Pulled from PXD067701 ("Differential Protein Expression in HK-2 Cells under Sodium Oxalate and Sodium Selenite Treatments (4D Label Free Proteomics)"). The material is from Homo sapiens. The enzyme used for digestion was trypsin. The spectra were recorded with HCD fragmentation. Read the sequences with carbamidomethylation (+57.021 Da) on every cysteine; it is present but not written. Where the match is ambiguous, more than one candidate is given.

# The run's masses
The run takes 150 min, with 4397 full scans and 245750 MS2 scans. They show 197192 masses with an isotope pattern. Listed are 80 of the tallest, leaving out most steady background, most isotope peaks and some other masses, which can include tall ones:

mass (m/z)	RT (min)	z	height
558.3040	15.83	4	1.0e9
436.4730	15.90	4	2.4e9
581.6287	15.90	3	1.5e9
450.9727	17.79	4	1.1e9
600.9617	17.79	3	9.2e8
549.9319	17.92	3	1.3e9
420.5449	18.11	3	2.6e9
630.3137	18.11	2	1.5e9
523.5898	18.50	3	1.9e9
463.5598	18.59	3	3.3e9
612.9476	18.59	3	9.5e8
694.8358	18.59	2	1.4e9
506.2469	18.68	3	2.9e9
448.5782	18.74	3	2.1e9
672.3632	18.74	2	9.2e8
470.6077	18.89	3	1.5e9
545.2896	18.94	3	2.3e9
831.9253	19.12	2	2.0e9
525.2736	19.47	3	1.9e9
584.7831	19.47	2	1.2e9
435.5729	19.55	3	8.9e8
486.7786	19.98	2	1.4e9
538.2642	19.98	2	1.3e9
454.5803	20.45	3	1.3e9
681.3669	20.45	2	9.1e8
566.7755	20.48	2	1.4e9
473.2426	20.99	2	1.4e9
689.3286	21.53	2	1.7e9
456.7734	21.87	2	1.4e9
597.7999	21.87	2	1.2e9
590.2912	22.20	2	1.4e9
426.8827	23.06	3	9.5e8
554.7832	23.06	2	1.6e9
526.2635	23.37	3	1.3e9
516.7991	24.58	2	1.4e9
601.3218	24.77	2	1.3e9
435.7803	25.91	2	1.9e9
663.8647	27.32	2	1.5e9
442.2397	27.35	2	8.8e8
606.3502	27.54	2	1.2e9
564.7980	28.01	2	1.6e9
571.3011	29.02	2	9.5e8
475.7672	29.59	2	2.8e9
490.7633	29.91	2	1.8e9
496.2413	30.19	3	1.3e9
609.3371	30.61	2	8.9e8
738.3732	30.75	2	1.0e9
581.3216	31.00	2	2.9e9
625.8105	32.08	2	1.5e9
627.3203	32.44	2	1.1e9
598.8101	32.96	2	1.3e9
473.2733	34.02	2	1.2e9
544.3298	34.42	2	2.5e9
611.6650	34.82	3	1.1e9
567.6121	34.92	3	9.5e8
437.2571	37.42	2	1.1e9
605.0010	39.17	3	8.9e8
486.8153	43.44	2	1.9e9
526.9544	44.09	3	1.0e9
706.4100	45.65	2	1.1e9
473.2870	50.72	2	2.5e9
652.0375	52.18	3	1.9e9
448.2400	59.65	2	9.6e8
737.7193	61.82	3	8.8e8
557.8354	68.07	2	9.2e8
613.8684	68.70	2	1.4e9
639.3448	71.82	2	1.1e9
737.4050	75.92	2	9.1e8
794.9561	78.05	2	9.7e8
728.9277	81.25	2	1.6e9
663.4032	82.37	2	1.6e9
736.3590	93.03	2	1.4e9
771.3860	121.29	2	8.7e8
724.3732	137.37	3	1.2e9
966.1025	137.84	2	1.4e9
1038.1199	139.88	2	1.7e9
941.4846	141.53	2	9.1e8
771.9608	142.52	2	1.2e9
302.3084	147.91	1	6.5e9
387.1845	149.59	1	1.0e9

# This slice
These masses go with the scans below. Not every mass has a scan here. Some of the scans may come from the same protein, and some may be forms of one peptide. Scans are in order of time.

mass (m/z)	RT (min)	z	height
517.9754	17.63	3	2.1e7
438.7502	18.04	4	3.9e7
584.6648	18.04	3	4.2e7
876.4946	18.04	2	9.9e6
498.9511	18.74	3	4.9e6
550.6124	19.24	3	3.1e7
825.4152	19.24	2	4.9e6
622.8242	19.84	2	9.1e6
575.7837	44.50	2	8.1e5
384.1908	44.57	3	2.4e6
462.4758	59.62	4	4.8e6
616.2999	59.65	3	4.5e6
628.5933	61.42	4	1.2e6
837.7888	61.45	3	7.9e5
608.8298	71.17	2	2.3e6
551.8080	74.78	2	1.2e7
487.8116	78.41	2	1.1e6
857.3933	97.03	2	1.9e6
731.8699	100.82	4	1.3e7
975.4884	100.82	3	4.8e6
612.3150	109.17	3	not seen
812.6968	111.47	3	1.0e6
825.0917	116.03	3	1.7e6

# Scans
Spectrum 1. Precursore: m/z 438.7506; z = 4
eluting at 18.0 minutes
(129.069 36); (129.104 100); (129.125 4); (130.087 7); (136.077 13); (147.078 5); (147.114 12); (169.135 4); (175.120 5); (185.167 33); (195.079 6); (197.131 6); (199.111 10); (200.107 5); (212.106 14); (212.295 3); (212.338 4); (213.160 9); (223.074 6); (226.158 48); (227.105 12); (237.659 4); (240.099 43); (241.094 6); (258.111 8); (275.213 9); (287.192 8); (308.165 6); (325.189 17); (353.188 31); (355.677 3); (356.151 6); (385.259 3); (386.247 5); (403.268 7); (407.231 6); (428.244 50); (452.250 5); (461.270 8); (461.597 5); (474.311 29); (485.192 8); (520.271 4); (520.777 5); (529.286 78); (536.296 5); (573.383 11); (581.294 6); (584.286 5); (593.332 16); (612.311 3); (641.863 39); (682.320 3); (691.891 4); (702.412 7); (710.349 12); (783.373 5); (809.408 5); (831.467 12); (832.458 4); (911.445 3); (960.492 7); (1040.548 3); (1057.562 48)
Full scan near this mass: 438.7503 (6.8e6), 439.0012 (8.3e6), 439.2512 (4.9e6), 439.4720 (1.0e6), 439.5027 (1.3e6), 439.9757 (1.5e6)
Candidate: EQIVPKPEEEVAQKK 0.99
From: Large ribosomal subunit protein uL22 (RPL17, P18621)
Matched peaks: {"147.114": "y1 +K", "275.213": "y2 +K", "403.268": "y3 +Q", "474.311": "y4 +A", "237.659": "y4 2+", "573.383": "y5 +V", "287.192": "y5 2+", "702.412": "y6 +E", "831.467": "y7 +E", "960.492": "y8 +E", "1057.562": "y9 +P", "529.286": "y9 2+", "353.188": "y9 3+", "593.332": "y10 2+ +K", "641.863": "y11 2+ +P", "428.244": "y11 3+", "461.270": "y12 3+ +V", "258.111": "b2 +EQ", "129.104": "y1-H2O", "130.087": "y1-NH3", "385.259": "y3-H2O", "386.247": "y3-NH3", "407.231": "y7-H2O 2+", "1040.548": "y9-NH3", "520.271": "y9-H2O 2+", "520.777": "y9-NH3 2+", "240.099": "b2-H2O", "452.250": "b4-H2O", "581.294": "b10-H2O 2+", "169.135": "internal VP-CO", "185.167": "internal IV-CO", "197.131": "internal VP", "199.111": "internal PE-CO", "200.107": "internal AQ", "213.160": "internal IV", "226.158": "internal PK", "227.105": "internal PE", "356.151": "internal PEE", "485.192": "internal PEEE"}

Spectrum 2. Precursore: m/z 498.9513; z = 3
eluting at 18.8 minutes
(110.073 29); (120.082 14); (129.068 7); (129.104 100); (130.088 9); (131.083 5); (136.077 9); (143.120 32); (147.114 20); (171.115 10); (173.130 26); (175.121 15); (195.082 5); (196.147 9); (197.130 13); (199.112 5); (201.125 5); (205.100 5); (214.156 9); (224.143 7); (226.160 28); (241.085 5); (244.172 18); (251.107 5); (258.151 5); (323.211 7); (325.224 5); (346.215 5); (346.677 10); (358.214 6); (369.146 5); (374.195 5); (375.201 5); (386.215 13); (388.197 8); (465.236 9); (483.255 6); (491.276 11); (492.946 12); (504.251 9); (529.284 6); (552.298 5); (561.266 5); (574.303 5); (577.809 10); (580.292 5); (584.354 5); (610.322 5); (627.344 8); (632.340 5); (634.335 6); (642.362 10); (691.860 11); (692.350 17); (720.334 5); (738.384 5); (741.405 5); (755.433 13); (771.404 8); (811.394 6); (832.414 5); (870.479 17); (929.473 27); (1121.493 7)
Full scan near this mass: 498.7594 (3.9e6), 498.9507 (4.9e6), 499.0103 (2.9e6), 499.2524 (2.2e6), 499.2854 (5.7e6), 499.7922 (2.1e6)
Candidate: QIVPKPEEEVAQK 0.99
From: Large ribosomal subunit protein uL22 (RPL17, P18621)
Matched peaks: {"147.114": "y1 +K", "346.215": "y3 +AQ", "832.414": "y7", "929.473": "y8 +P", "465.236": "y8 2+", "529.284": "y9 2+ +K", "577.809": "y10 2+ +P", "627.344": "y11 2+ +V", "129.104": "y1-H2O", "130.088": "y1-NH3", "258.151": "y2-NH3", "224.143": "b2-H2O", "323.211": "b3-H2O", "214.156": "a2", "492.946": "parent-H2O 3+"}

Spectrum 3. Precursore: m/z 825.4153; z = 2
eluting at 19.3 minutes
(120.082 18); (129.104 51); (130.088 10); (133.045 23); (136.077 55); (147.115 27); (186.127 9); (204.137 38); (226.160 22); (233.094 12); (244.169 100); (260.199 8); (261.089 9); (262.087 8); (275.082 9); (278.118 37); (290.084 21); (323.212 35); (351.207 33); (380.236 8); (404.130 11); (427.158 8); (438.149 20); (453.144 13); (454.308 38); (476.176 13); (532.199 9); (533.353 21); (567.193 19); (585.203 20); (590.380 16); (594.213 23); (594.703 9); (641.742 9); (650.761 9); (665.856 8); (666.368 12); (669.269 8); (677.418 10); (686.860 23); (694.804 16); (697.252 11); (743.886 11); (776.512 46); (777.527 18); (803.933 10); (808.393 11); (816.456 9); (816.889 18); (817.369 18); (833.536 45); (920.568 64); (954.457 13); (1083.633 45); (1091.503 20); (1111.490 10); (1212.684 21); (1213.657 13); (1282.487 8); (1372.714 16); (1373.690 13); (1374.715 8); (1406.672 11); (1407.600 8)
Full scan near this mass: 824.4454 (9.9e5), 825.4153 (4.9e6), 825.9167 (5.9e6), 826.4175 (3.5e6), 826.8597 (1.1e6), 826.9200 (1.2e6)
Candidate: YNCEYSGPPKPLPK 0.99
From: NPC intracellular cholesterol transporter 1 (NPC1, O15118)
Matched peaks: {"147.115": "y1 +K", "244.169": "y2 +P", "454.308": "y4 +PL", "776.512": "y7 +PPK", "833.536": "y8 +G", "920.568": "y9 +S", "1083.633": "y10 +Y", "1212.684": "y11 +E", "1372.714": "y12 +C", "686.860": "y12 2+", "743.886": "y13 2+ +N", "278.118": "b2 +YN", "438.149": "b3 +C", "567.193": "b4 +E", "1406.672": "b12", "129.104": "y1-H2O", "130.088": "y1-NH3", "226.160": "y2-H2O", "261.089": "b2-NH3", "262.087": "internal CE-CO", "290.084": "internal CE", "323.212": "internal PPK", "380.236": "internal GPPK", "404.130": "internal NCE", "533.353": "internal PPKPL", "133.045": "imm C(cam)", "136.077": "imm Y"}

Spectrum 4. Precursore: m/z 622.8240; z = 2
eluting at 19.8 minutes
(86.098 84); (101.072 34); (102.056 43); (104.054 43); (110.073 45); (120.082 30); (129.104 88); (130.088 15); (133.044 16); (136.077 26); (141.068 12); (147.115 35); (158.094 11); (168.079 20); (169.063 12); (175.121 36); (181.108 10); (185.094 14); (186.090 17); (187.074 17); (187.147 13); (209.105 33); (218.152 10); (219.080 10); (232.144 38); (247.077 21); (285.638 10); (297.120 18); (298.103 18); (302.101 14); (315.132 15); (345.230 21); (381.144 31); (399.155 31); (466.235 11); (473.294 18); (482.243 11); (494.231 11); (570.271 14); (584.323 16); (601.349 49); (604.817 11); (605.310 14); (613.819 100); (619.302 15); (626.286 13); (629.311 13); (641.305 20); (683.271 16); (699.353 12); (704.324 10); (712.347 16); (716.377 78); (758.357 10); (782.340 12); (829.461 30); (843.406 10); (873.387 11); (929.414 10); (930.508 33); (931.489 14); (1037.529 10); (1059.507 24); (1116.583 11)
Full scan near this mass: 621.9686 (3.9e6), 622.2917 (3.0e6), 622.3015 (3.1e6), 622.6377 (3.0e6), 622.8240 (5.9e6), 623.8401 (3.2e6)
Candidate: QGETLDQQLGR 0.99
From: NPC intracellular cholesterol transporter 1 (NPC1, O15118)
Matched peaks: {"175.121": "y1 +R", "232.144": "y2 +G", "345.230": "y3 +L", "473.294": "y4 +Q", "601.349": "y5 +Q", "716.377": "y6 +D", "829.461": "y7 +L", "930.508": "y8 +T", "1116.583": "y10 +GE", "186.090": "b2 +QG", "315.132": "b3 +E", "584.323": "y5-NH3", "699.353": "y6-NH3", "168.079": "b2-H2O", "169.063": "b2-NH3", "297.120": "b3-H2O", "298.103": "b3-NH3", "399.155": "b4-NH3", "626.286": "b6-H2O", "101.072": "a1", "158.094": "a2", "613.819": "parent-H2O 2+", "187.074": "internal GE", "86.098": "imm L/I", "102.056": "imm E"}

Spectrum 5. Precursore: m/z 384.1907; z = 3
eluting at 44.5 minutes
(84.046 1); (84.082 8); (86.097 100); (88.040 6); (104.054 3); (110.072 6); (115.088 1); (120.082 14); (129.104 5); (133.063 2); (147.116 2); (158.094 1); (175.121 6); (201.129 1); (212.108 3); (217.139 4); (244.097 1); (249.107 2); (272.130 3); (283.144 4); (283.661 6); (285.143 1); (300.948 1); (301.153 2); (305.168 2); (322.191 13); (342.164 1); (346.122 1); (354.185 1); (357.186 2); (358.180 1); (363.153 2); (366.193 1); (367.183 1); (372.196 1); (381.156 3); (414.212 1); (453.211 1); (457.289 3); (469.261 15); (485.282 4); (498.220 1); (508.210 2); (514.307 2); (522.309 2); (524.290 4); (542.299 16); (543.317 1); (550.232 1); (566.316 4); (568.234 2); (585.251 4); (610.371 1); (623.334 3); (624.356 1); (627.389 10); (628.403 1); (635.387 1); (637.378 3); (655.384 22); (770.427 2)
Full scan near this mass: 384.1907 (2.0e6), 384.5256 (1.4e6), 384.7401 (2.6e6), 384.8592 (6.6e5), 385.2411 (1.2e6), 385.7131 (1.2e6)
Candidate: DQHFGPFFR 0.99
From: NPC intracellular cholesterol transporter 1 (NPC1, O15118) (or a close relative)
Matched peaks: {"175.121": "y1 +R", "322.191": "y2 +F", "469.261": "y3 +F", "566.316": "y4 +P", "283.661": "y4 2+", "623.334": "y5 +G", "244.097": "b2 +DQ", "381.156": "b3 +H", "585.251": "b5 +FG", "158.094": "y1-NH3", "305.168": "y2-NH3", "88.040": "a1", "84.046": "imm Q-NH3", "110.072": "imm H", "120.082": "imm F"}

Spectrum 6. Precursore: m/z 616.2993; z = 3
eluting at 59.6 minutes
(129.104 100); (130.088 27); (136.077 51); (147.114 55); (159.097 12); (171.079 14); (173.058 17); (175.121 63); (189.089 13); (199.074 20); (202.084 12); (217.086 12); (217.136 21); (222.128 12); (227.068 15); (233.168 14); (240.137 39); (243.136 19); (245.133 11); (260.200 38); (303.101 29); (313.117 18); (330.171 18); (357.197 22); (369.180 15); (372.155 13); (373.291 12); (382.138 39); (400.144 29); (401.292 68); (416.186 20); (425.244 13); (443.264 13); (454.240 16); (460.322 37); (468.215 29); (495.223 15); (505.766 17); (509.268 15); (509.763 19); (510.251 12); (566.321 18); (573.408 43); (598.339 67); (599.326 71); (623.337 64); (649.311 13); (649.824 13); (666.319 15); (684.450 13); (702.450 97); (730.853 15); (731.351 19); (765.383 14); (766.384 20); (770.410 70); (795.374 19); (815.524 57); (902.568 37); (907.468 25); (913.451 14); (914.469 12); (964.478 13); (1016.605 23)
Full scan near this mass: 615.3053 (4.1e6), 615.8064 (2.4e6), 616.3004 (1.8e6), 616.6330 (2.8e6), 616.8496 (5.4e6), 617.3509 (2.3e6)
Compared with scan 5, this peptide measures about 696.33 Da heavier. Recurring here: that scan's y1, y4 and y5.
Candidate: EKEYFDQHFGPFFR 0.99
From: NPC intracellular cholesterol transporter 1 (NPC1, O15118)
Matched peaks: {"175.121": "y1 +R", "566.321": "y4 +PFF", "623.337": "y5 +G", "770.410": "y6 +F", "907.468": "y7 +H", "454.240": "y7 2+", "649.311": "y10 2+ +FDQ", "730.853": "y11 2+ +Y", "795.374": "y12 2+ +E", "509.763": "y8-NH3 2+", "240.137": "b2-H2O", "369.180": "b3-H2O", "136.077": "imm Y", "731.351": "y11 2+ isotope"}

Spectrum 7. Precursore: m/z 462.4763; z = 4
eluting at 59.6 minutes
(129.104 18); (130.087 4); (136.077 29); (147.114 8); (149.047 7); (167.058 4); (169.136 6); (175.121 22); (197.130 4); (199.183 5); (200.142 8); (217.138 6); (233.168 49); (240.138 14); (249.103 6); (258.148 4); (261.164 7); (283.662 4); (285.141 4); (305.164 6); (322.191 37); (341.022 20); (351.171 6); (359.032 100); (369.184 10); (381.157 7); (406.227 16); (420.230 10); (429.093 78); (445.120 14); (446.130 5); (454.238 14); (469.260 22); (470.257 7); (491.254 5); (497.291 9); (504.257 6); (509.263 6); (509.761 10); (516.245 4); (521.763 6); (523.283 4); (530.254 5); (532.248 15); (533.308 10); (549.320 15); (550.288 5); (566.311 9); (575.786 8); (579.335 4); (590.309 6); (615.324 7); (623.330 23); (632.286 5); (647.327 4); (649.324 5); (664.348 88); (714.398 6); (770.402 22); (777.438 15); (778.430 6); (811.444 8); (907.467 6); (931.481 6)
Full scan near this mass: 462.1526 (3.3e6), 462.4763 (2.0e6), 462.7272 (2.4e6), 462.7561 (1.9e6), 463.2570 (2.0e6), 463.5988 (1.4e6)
The same neutral mass as scan 6, in a different charge state and at about the same time. Shared peaks include that scan's y1, y4, y5, y6, y7, y7 2+ and y10 2+.
Candidate: EKEYFDQHFGPFFR 0.99
From: NPC intracellular cholesterol transporter 1 (NPC1, O15118)
Matched peaks: {"175.121": "y1 +R", "322.191": "y2 +F", "469.260": "y3 +F", "566.311": "y4 +P", "283.662": "y4 2+", "623.330": "y5 +G", "770.402": "y6 +F", "907.467": "y7 +H", "454.238": "y7 2+", "575.786": "y9 2+ +DQ", "649.324": "y10 2+ +F", "258.148": "b2 +EK", "305.164": "y2-NH3", "240.138": "b2-H2O", "369.184": "b3-H2O", "532.248": "b4-H2O", "632.286": "b10-H2O 2+", "381.157": "internal DQH", "136.077": "imm Y"}

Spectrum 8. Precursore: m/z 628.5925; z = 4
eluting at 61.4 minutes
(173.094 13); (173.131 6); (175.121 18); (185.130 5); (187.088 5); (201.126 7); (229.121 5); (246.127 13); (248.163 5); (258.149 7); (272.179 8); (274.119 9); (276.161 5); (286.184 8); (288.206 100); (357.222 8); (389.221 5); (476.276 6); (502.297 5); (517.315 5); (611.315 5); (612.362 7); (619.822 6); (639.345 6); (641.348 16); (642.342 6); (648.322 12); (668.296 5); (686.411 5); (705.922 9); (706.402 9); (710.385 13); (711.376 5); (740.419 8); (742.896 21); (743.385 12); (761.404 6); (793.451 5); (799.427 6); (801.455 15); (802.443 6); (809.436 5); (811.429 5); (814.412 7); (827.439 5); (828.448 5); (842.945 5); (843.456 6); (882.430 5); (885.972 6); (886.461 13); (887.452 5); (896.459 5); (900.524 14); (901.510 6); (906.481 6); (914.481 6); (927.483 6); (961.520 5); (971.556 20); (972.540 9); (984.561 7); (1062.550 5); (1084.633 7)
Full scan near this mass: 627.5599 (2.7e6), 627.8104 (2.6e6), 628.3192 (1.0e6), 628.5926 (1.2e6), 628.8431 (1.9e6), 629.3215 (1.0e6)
Candidate: KPVVCGVSSLGIDHTSLLGDTVEK 0.90
From: Folylpolyglutamate synthase, mitochondrial (FPGS, Q05932)
Matched peaks: {"476.276": "y4", "648.322": "y6 +GD", "761.404": "y7 +L", "961.520": "y9 +SL", "1062.550": "y10 +T", "742.896": "y14 2+", "799.427": "y15 2+ +L", "842.945": "y16 2+ +S", "886.461": "y17 2+ +S", "641.348": "b6", "740.419": "b7 +V", "827.439": "b8 +S", "914.481": "b9 +S", "258.149": "y2-H2O", "743.385": "y7-H2O", "927.483": "y18-NH3 2+", "809.436": "b8-H2O", "896.459": "b9-H2O"}

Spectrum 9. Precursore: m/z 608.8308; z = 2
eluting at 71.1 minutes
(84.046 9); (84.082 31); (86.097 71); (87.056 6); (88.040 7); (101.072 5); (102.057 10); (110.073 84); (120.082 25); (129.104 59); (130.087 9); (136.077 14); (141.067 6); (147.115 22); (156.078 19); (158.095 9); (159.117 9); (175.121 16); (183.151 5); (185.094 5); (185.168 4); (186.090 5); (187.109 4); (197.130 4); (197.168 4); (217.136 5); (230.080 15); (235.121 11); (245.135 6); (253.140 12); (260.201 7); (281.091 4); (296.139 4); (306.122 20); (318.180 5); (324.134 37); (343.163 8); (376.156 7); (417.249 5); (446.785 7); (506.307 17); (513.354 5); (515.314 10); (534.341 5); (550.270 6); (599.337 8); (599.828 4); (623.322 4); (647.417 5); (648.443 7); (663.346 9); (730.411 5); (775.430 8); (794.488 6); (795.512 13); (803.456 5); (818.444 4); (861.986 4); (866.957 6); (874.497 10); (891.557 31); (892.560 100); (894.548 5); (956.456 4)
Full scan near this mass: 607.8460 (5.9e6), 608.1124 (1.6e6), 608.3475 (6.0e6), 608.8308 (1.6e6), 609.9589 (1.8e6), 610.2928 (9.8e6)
Candidate: NDIVNMLVGNK 0.99
From: Ras-related protein Rab-18 (RAB18, Q9NP72)
Matched peaks: {"147.115": "y1 +K", "318.180": "y3 +GN", "417.249": "y4 +V", "775.430": "y7 +NML", "874.497": "y8 +V", "230.080": "b2 +ND", "343.163": "b3 +I", "129.104": "y1-H2O", "130.087": "y1-NH3", "87.056": "a1", "599.828": "parent-H2O 2+", "84.082": "imm K-NH3", "86.097": "imm L/I", "88.040": "imm D"}

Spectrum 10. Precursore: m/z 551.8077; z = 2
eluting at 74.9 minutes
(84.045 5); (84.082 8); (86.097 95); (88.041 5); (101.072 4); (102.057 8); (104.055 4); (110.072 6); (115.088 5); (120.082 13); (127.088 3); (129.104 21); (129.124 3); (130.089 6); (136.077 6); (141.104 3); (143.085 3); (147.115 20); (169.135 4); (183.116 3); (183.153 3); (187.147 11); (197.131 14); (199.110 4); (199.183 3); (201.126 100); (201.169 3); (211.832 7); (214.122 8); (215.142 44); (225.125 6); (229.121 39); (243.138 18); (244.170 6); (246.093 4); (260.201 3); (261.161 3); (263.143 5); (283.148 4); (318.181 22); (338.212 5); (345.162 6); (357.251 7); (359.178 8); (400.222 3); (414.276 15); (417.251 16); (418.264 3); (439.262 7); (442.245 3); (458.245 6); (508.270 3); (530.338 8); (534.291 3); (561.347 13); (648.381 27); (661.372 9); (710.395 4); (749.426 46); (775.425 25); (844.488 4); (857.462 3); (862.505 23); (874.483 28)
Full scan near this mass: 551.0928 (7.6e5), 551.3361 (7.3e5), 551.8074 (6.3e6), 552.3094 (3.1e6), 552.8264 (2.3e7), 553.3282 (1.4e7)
Against scan 9, this peptide measures about 114.05 Da lighter. Recurring here: scan 9's y1, y3, y4, y7 and y8. Shifted by that mass: that scan's b3 to 229.121 (b2 here).
Candidate: DIVNMLVGNK 0.99
From: Ras-related protein Rab-18 (RAB18, Q9NP72)
Matched peaks: {"147.115": "y1 +K", "261.161": "y2 +N", "318.181": "y3 +G", "417.251": "y4 +V", "530.338": "y5 +L", "661.372": "y6 +M", "775.425": "y7 +N", "874.483": "y8 +V", "229.121": "b2 +DI", "129.104": "y1-H2O", "130.089": "y1-NH3", "400.222": "y4-NH3", "857.462": "y8-NH3", "88.041": "a1", "201.126": "a2", "214.122": "internal VN", "246.093": "internal NM", "345.162": "internal VNM", "359.178": "internal NML", "458.245": "internal IVNM", "84.082": "imm K-NH3", "86.097": "imm L/I", "104.055": "imm M"}

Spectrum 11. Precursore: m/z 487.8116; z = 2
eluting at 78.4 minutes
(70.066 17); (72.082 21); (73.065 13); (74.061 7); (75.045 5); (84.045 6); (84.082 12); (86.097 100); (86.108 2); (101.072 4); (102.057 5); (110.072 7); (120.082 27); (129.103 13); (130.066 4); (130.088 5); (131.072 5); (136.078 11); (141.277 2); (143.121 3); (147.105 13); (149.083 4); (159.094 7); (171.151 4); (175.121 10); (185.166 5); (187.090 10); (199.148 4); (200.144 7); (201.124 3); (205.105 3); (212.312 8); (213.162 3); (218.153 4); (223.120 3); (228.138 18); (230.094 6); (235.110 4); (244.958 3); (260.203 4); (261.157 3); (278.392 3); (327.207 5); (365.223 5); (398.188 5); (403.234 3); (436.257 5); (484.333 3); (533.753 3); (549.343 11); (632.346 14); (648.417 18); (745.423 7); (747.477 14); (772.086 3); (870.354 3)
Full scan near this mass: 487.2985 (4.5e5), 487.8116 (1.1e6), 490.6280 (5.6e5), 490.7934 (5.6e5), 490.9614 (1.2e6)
Candidate: GGIVVLAFAK 0.99
From: NPC intracellular cholesterol transporter 1 (NPC1, O15118)
Matched peaks: {"218.153": "y2 +AK", "365.223": "y3 +F", "436.257": "y4 +A", "549.343": "y5 +L", "648.417": "y6 +V", "747.477": "y7 +V", "228.138": "b3 +GGI", "327.207": "b4 +V", "129.103": "y1-H2O", "130.088": "y1-NH3", "201.124": "y2-NH3", "200.144": "a3", "171.151": "internal VV-CO", "185.166": "internal IV-CO", "199.148": "internal VV", "213.162": "internal IV", "72.082": "imm V", "84.082": "imm K-NH3", "86.097": "imm L/I", "120.082": "imm F"}

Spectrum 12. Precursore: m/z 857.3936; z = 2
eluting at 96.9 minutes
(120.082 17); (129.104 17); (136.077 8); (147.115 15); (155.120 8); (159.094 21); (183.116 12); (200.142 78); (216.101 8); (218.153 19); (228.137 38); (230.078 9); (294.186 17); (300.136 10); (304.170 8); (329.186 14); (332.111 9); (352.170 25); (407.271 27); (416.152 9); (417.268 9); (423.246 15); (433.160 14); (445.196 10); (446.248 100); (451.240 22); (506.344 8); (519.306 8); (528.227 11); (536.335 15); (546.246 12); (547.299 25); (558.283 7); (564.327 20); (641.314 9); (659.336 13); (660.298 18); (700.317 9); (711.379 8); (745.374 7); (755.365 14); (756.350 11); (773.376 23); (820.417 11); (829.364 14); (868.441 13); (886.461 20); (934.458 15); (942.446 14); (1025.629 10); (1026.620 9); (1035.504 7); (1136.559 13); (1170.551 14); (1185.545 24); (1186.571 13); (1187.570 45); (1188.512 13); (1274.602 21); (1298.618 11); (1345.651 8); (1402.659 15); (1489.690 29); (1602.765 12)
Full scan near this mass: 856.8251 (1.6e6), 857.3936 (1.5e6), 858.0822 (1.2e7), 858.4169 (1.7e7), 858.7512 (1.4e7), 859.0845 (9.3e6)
Candidate: DNWLNELETYCTR 0.80
From: Ras-related protein Rab-18 (RAB18, Q9NP72), if the peptide is right
Matched peaks: {"700.317": "y5", "829.364": "y6 +E", "942.446": "y7 +L", "1185.545": "y9 +NE", "1298.618": "y10 +L", "230.078": "b2 +DN", "416.152": "b3 +W", "136.077": "imm Y", "159.094": "imm W"}

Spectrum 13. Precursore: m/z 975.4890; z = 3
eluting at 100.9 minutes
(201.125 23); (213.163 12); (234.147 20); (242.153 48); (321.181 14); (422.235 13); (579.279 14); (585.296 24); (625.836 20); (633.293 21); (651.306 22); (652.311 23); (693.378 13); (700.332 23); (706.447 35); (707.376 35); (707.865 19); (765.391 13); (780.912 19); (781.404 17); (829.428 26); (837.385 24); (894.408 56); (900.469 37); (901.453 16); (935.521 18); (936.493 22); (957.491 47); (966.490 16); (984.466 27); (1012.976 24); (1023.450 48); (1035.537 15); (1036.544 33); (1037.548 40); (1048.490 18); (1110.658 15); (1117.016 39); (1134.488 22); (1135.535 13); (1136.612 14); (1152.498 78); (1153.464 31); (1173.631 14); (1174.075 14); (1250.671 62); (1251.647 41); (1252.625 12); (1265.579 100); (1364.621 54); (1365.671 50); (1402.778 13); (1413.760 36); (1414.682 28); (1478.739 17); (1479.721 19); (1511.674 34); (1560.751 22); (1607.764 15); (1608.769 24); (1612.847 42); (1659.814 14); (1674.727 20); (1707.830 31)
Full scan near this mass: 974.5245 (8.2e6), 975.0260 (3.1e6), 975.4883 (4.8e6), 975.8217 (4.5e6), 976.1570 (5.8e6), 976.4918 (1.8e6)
Candidate: SISQYLHAGPPVYFVLEEGHDYTSSK 0.99
From: NPC intracellular cholesterol transporter 1 (NPC1, O15118)
Matched peaks: {"234.147": "y2 +SK", "321.181": "y3 +S", "422.235": "y4 +T", "585.296": "y5 +Y", "700.332": "y6 +D", "837.385": "y7 +H", "894.408": "y8 +G", "1023.450": "y9 +E", "1152.498": "y10 +E", "1265.579": "y11 +L", "633.293": "y11 2+", "984.466": "y17 2+", "1012.976": "y18 2+ +G", "201.125": "b2 +SI", "579.279": "b5 +SQY", "829.428": "b7 +LH", "900.469": "b8 +A", "957.491": "b9 +G", "1250.671": "b12 +PPV", "625.836": "b12 2+", "707.376": "b13 2+ +Y", "780.912": "b14 2+ +F", "1134.488": "y10-H2O", "1036.544": "b10-H2O", "1035.537": "b19-H2O 2+", "213.163": "internal VL", "1037.548": "b10-H2O isotope"}

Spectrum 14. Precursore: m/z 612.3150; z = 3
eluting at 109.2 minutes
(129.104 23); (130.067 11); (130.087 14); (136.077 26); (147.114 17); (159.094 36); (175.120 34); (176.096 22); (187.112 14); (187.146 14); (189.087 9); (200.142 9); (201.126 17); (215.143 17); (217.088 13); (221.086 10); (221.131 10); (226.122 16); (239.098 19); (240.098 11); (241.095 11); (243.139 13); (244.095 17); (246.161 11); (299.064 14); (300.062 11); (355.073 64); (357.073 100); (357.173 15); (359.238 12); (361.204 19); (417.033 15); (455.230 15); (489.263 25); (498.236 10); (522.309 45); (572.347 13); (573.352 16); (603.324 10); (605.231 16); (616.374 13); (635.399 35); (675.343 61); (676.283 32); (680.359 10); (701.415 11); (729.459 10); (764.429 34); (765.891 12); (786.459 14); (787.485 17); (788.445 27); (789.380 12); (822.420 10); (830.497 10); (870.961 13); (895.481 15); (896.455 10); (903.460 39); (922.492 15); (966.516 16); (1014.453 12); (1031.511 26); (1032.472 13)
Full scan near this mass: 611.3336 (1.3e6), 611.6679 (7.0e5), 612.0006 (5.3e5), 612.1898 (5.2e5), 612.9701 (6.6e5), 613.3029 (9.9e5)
Candidate: GDPQTQLEAMELYLAR 0.99
From: Folylpolyglutamate synthase, mitochondrial (FPGS, Q05932)
Matched peaks: {"175.120": "y1 +R", "246.161": "y2 +A", "359.238": "y3 +L", "522.309": "y4 +Y", "635.399": "y5 +L", "764.429": "y6 +E", "895.481": "y7 +M", "966.516": "y8 +A", "136.077": "imm Y"}

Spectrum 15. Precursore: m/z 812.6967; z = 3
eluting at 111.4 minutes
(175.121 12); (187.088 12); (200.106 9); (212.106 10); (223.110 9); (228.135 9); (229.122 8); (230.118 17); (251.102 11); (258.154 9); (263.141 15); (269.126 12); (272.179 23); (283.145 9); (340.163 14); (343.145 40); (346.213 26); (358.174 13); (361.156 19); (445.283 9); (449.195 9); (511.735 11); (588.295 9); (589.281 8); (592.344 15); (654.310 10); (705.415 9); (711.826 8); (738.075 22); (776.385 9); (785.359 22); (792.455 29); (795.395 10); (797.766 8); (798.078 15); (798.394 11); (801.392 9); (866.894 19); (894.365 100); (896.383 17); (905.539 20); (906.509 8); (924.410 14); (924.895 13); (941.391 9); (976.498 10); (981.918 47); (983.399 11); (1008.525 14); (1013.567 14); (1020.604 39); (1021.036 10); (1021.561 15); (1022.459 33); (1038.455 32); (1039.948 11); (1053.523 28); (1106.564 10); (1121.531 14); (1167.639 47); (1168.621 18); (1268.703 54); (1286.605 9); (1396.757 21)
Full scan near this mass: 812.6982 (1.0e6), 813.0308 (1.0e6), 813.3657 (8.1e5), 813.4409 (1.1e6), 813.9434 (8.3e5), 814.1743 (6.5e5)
Candidate: SSWIDDYFDWVKPQSSCCR 0.99
From: NPC intracellular cholesterol transporter 1 (NPC1, O15118)
Matched peaks: {"175.121": "y1 +R", "894.365": "y7", "1022.459": "y8 +K", "511.735": "y8 2+", "1121.531": "y9 +V", "654.310": "y10 2+ +W", "711.826": "y11 2+ +D", "785.359": "y12 2+ +F", "866.894": "y13 2+ +Y", "924.410": "y14 2+ +D", "981.918": "y15 2+ +D", "1038.455": "y16 2+ +I", "361.156": "b3 +SSW", "343.145": "b3-H2O"}

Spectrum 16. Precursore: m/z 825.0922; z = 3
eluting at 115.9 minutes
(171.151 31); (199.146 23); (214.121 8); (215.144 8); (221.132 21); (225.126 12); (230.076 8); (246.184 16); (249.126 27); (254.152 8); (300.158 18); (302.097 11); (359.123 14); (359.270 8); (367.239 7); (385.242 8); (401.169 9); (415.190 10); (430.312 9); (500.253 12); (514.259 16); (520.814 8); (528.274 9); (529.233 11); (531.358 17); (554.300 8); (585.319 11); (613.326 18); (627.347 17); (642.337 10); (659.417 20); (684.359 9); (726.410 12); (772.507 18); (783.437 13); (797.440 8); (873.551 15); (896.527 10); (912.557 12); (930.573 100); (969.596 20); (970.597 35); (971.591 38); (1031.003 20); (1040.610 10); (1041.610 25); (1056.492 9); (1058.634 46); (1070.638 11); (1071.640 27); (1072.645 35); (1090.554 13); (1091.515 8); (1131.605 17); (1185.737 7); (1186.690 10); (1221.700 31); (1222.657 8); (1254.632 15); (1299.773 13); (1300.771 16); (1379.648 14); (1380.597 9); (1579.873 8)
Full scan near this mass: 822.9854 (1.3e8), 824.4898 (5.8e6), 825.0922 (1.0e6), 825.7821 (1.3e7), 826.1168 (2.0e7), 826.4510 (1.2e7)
Candidate: ELGIPASVDLVSSDPSHMVASFSK 0.60
From: Striatin (STRN, O43815), if the peptide is right
Matched peaks: {"1090.554": "y10", "1379.648": "y13 +SSD", "1031.003": "y20 2+", "300.158": "b3 +ELG", "225.126": "b2-H2O"}

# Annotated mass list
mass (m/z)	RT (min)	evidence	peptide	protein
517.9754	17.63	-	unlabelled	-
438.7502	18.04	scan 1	EQIVPKPEEEVAQKK	RPL17
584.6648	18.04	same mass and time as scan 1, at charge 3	EQIVPKPEEEVAQKK	RPL17
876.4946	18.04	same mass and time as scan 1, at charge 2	EQIVPKPEEEVAQKK	RPL17
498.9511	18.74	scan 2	QIVPKPEEEVAQK	RPL17
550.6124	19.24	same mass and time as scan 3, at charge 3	YNCEYSGPPKPLPK	NPC1
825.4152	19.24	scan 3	YNCEYSGPPKPLPK	NPC1
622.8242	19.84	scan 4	QGETLDQQLGR	NPC1
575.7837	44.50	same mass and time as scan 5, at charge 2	DQHFGPFFR	NPC1 (or a close relative)
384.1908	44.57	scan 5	DQHFGPFFR	NPC1 (or a close relative)
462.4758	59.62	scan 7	EKEYFDQHFGPFFR	NPC1
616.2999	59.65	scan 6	EKEYFDQHFGPFFR	NPC1
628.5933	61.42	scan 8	KPVVCGVSSLGIDHTSLLGDTVEK	FPGS
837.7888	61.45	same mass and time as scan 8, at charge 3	KPVVCGVSSLGIDHTSLLGDTVEK	FPGS
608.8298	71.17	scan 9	NDIVNMLVGNK	RAB18
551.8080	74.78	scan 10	DIVNMLVGNK	RAB18
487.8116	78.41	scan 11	GGIVVLAFAK	NPC1
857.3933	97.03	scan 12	DNWLNELETYCTR (uncertain)	RAB18, if the peptide is right
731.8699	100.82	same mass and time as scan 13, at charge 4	SISQYLHAGPPVYFVLEEGHDYTSSK	NPC1
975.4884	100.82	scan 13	SISQYLHAGPPVYFVLEEGHDYTSSK	NPC1
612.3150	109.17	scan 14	GDPQTQLEAMELYLAR	FPGS
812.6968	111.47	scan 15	SSWIDDYFDWVKPQSSCCR	NPC1
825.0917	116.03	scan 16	ELGIPASVDLVSSDPSHMVASFSK (uncertain)	STRN, if the peptide is right

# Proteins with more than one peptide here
- Scans 1 and 2: 2 peptides of Large ribosomal subunit protein uL22 (RPL17, P18621). These scans cover residues 154-168 of its 184 residues.
- Scans 3, 4, 5, 6, 7, 11, 13 and 15: 7 peptides of NPC intracellular cholesterol transporter 1 (NPC1, O15118). These scans cover residues 40-53, 391-404, 716-726, 878-903, 940-958 and 1208-1217 of its 1278 residues. 1 of the peptides could also come from a close relative.
- Scans 8 and 14: 2 peptides of Folylpolyglutamate synthase, mitochondrial (FPGS, Q05932). These scans cover residues 70-85 and 215-238 of its 587 residues.
- Scans 9 and 10: 2 peptides of Ras-related protein Rab-18 (RAB18, Q9NP72). These scans cover residues 113-123 of its 206 residues. Scan 12 may belong here too.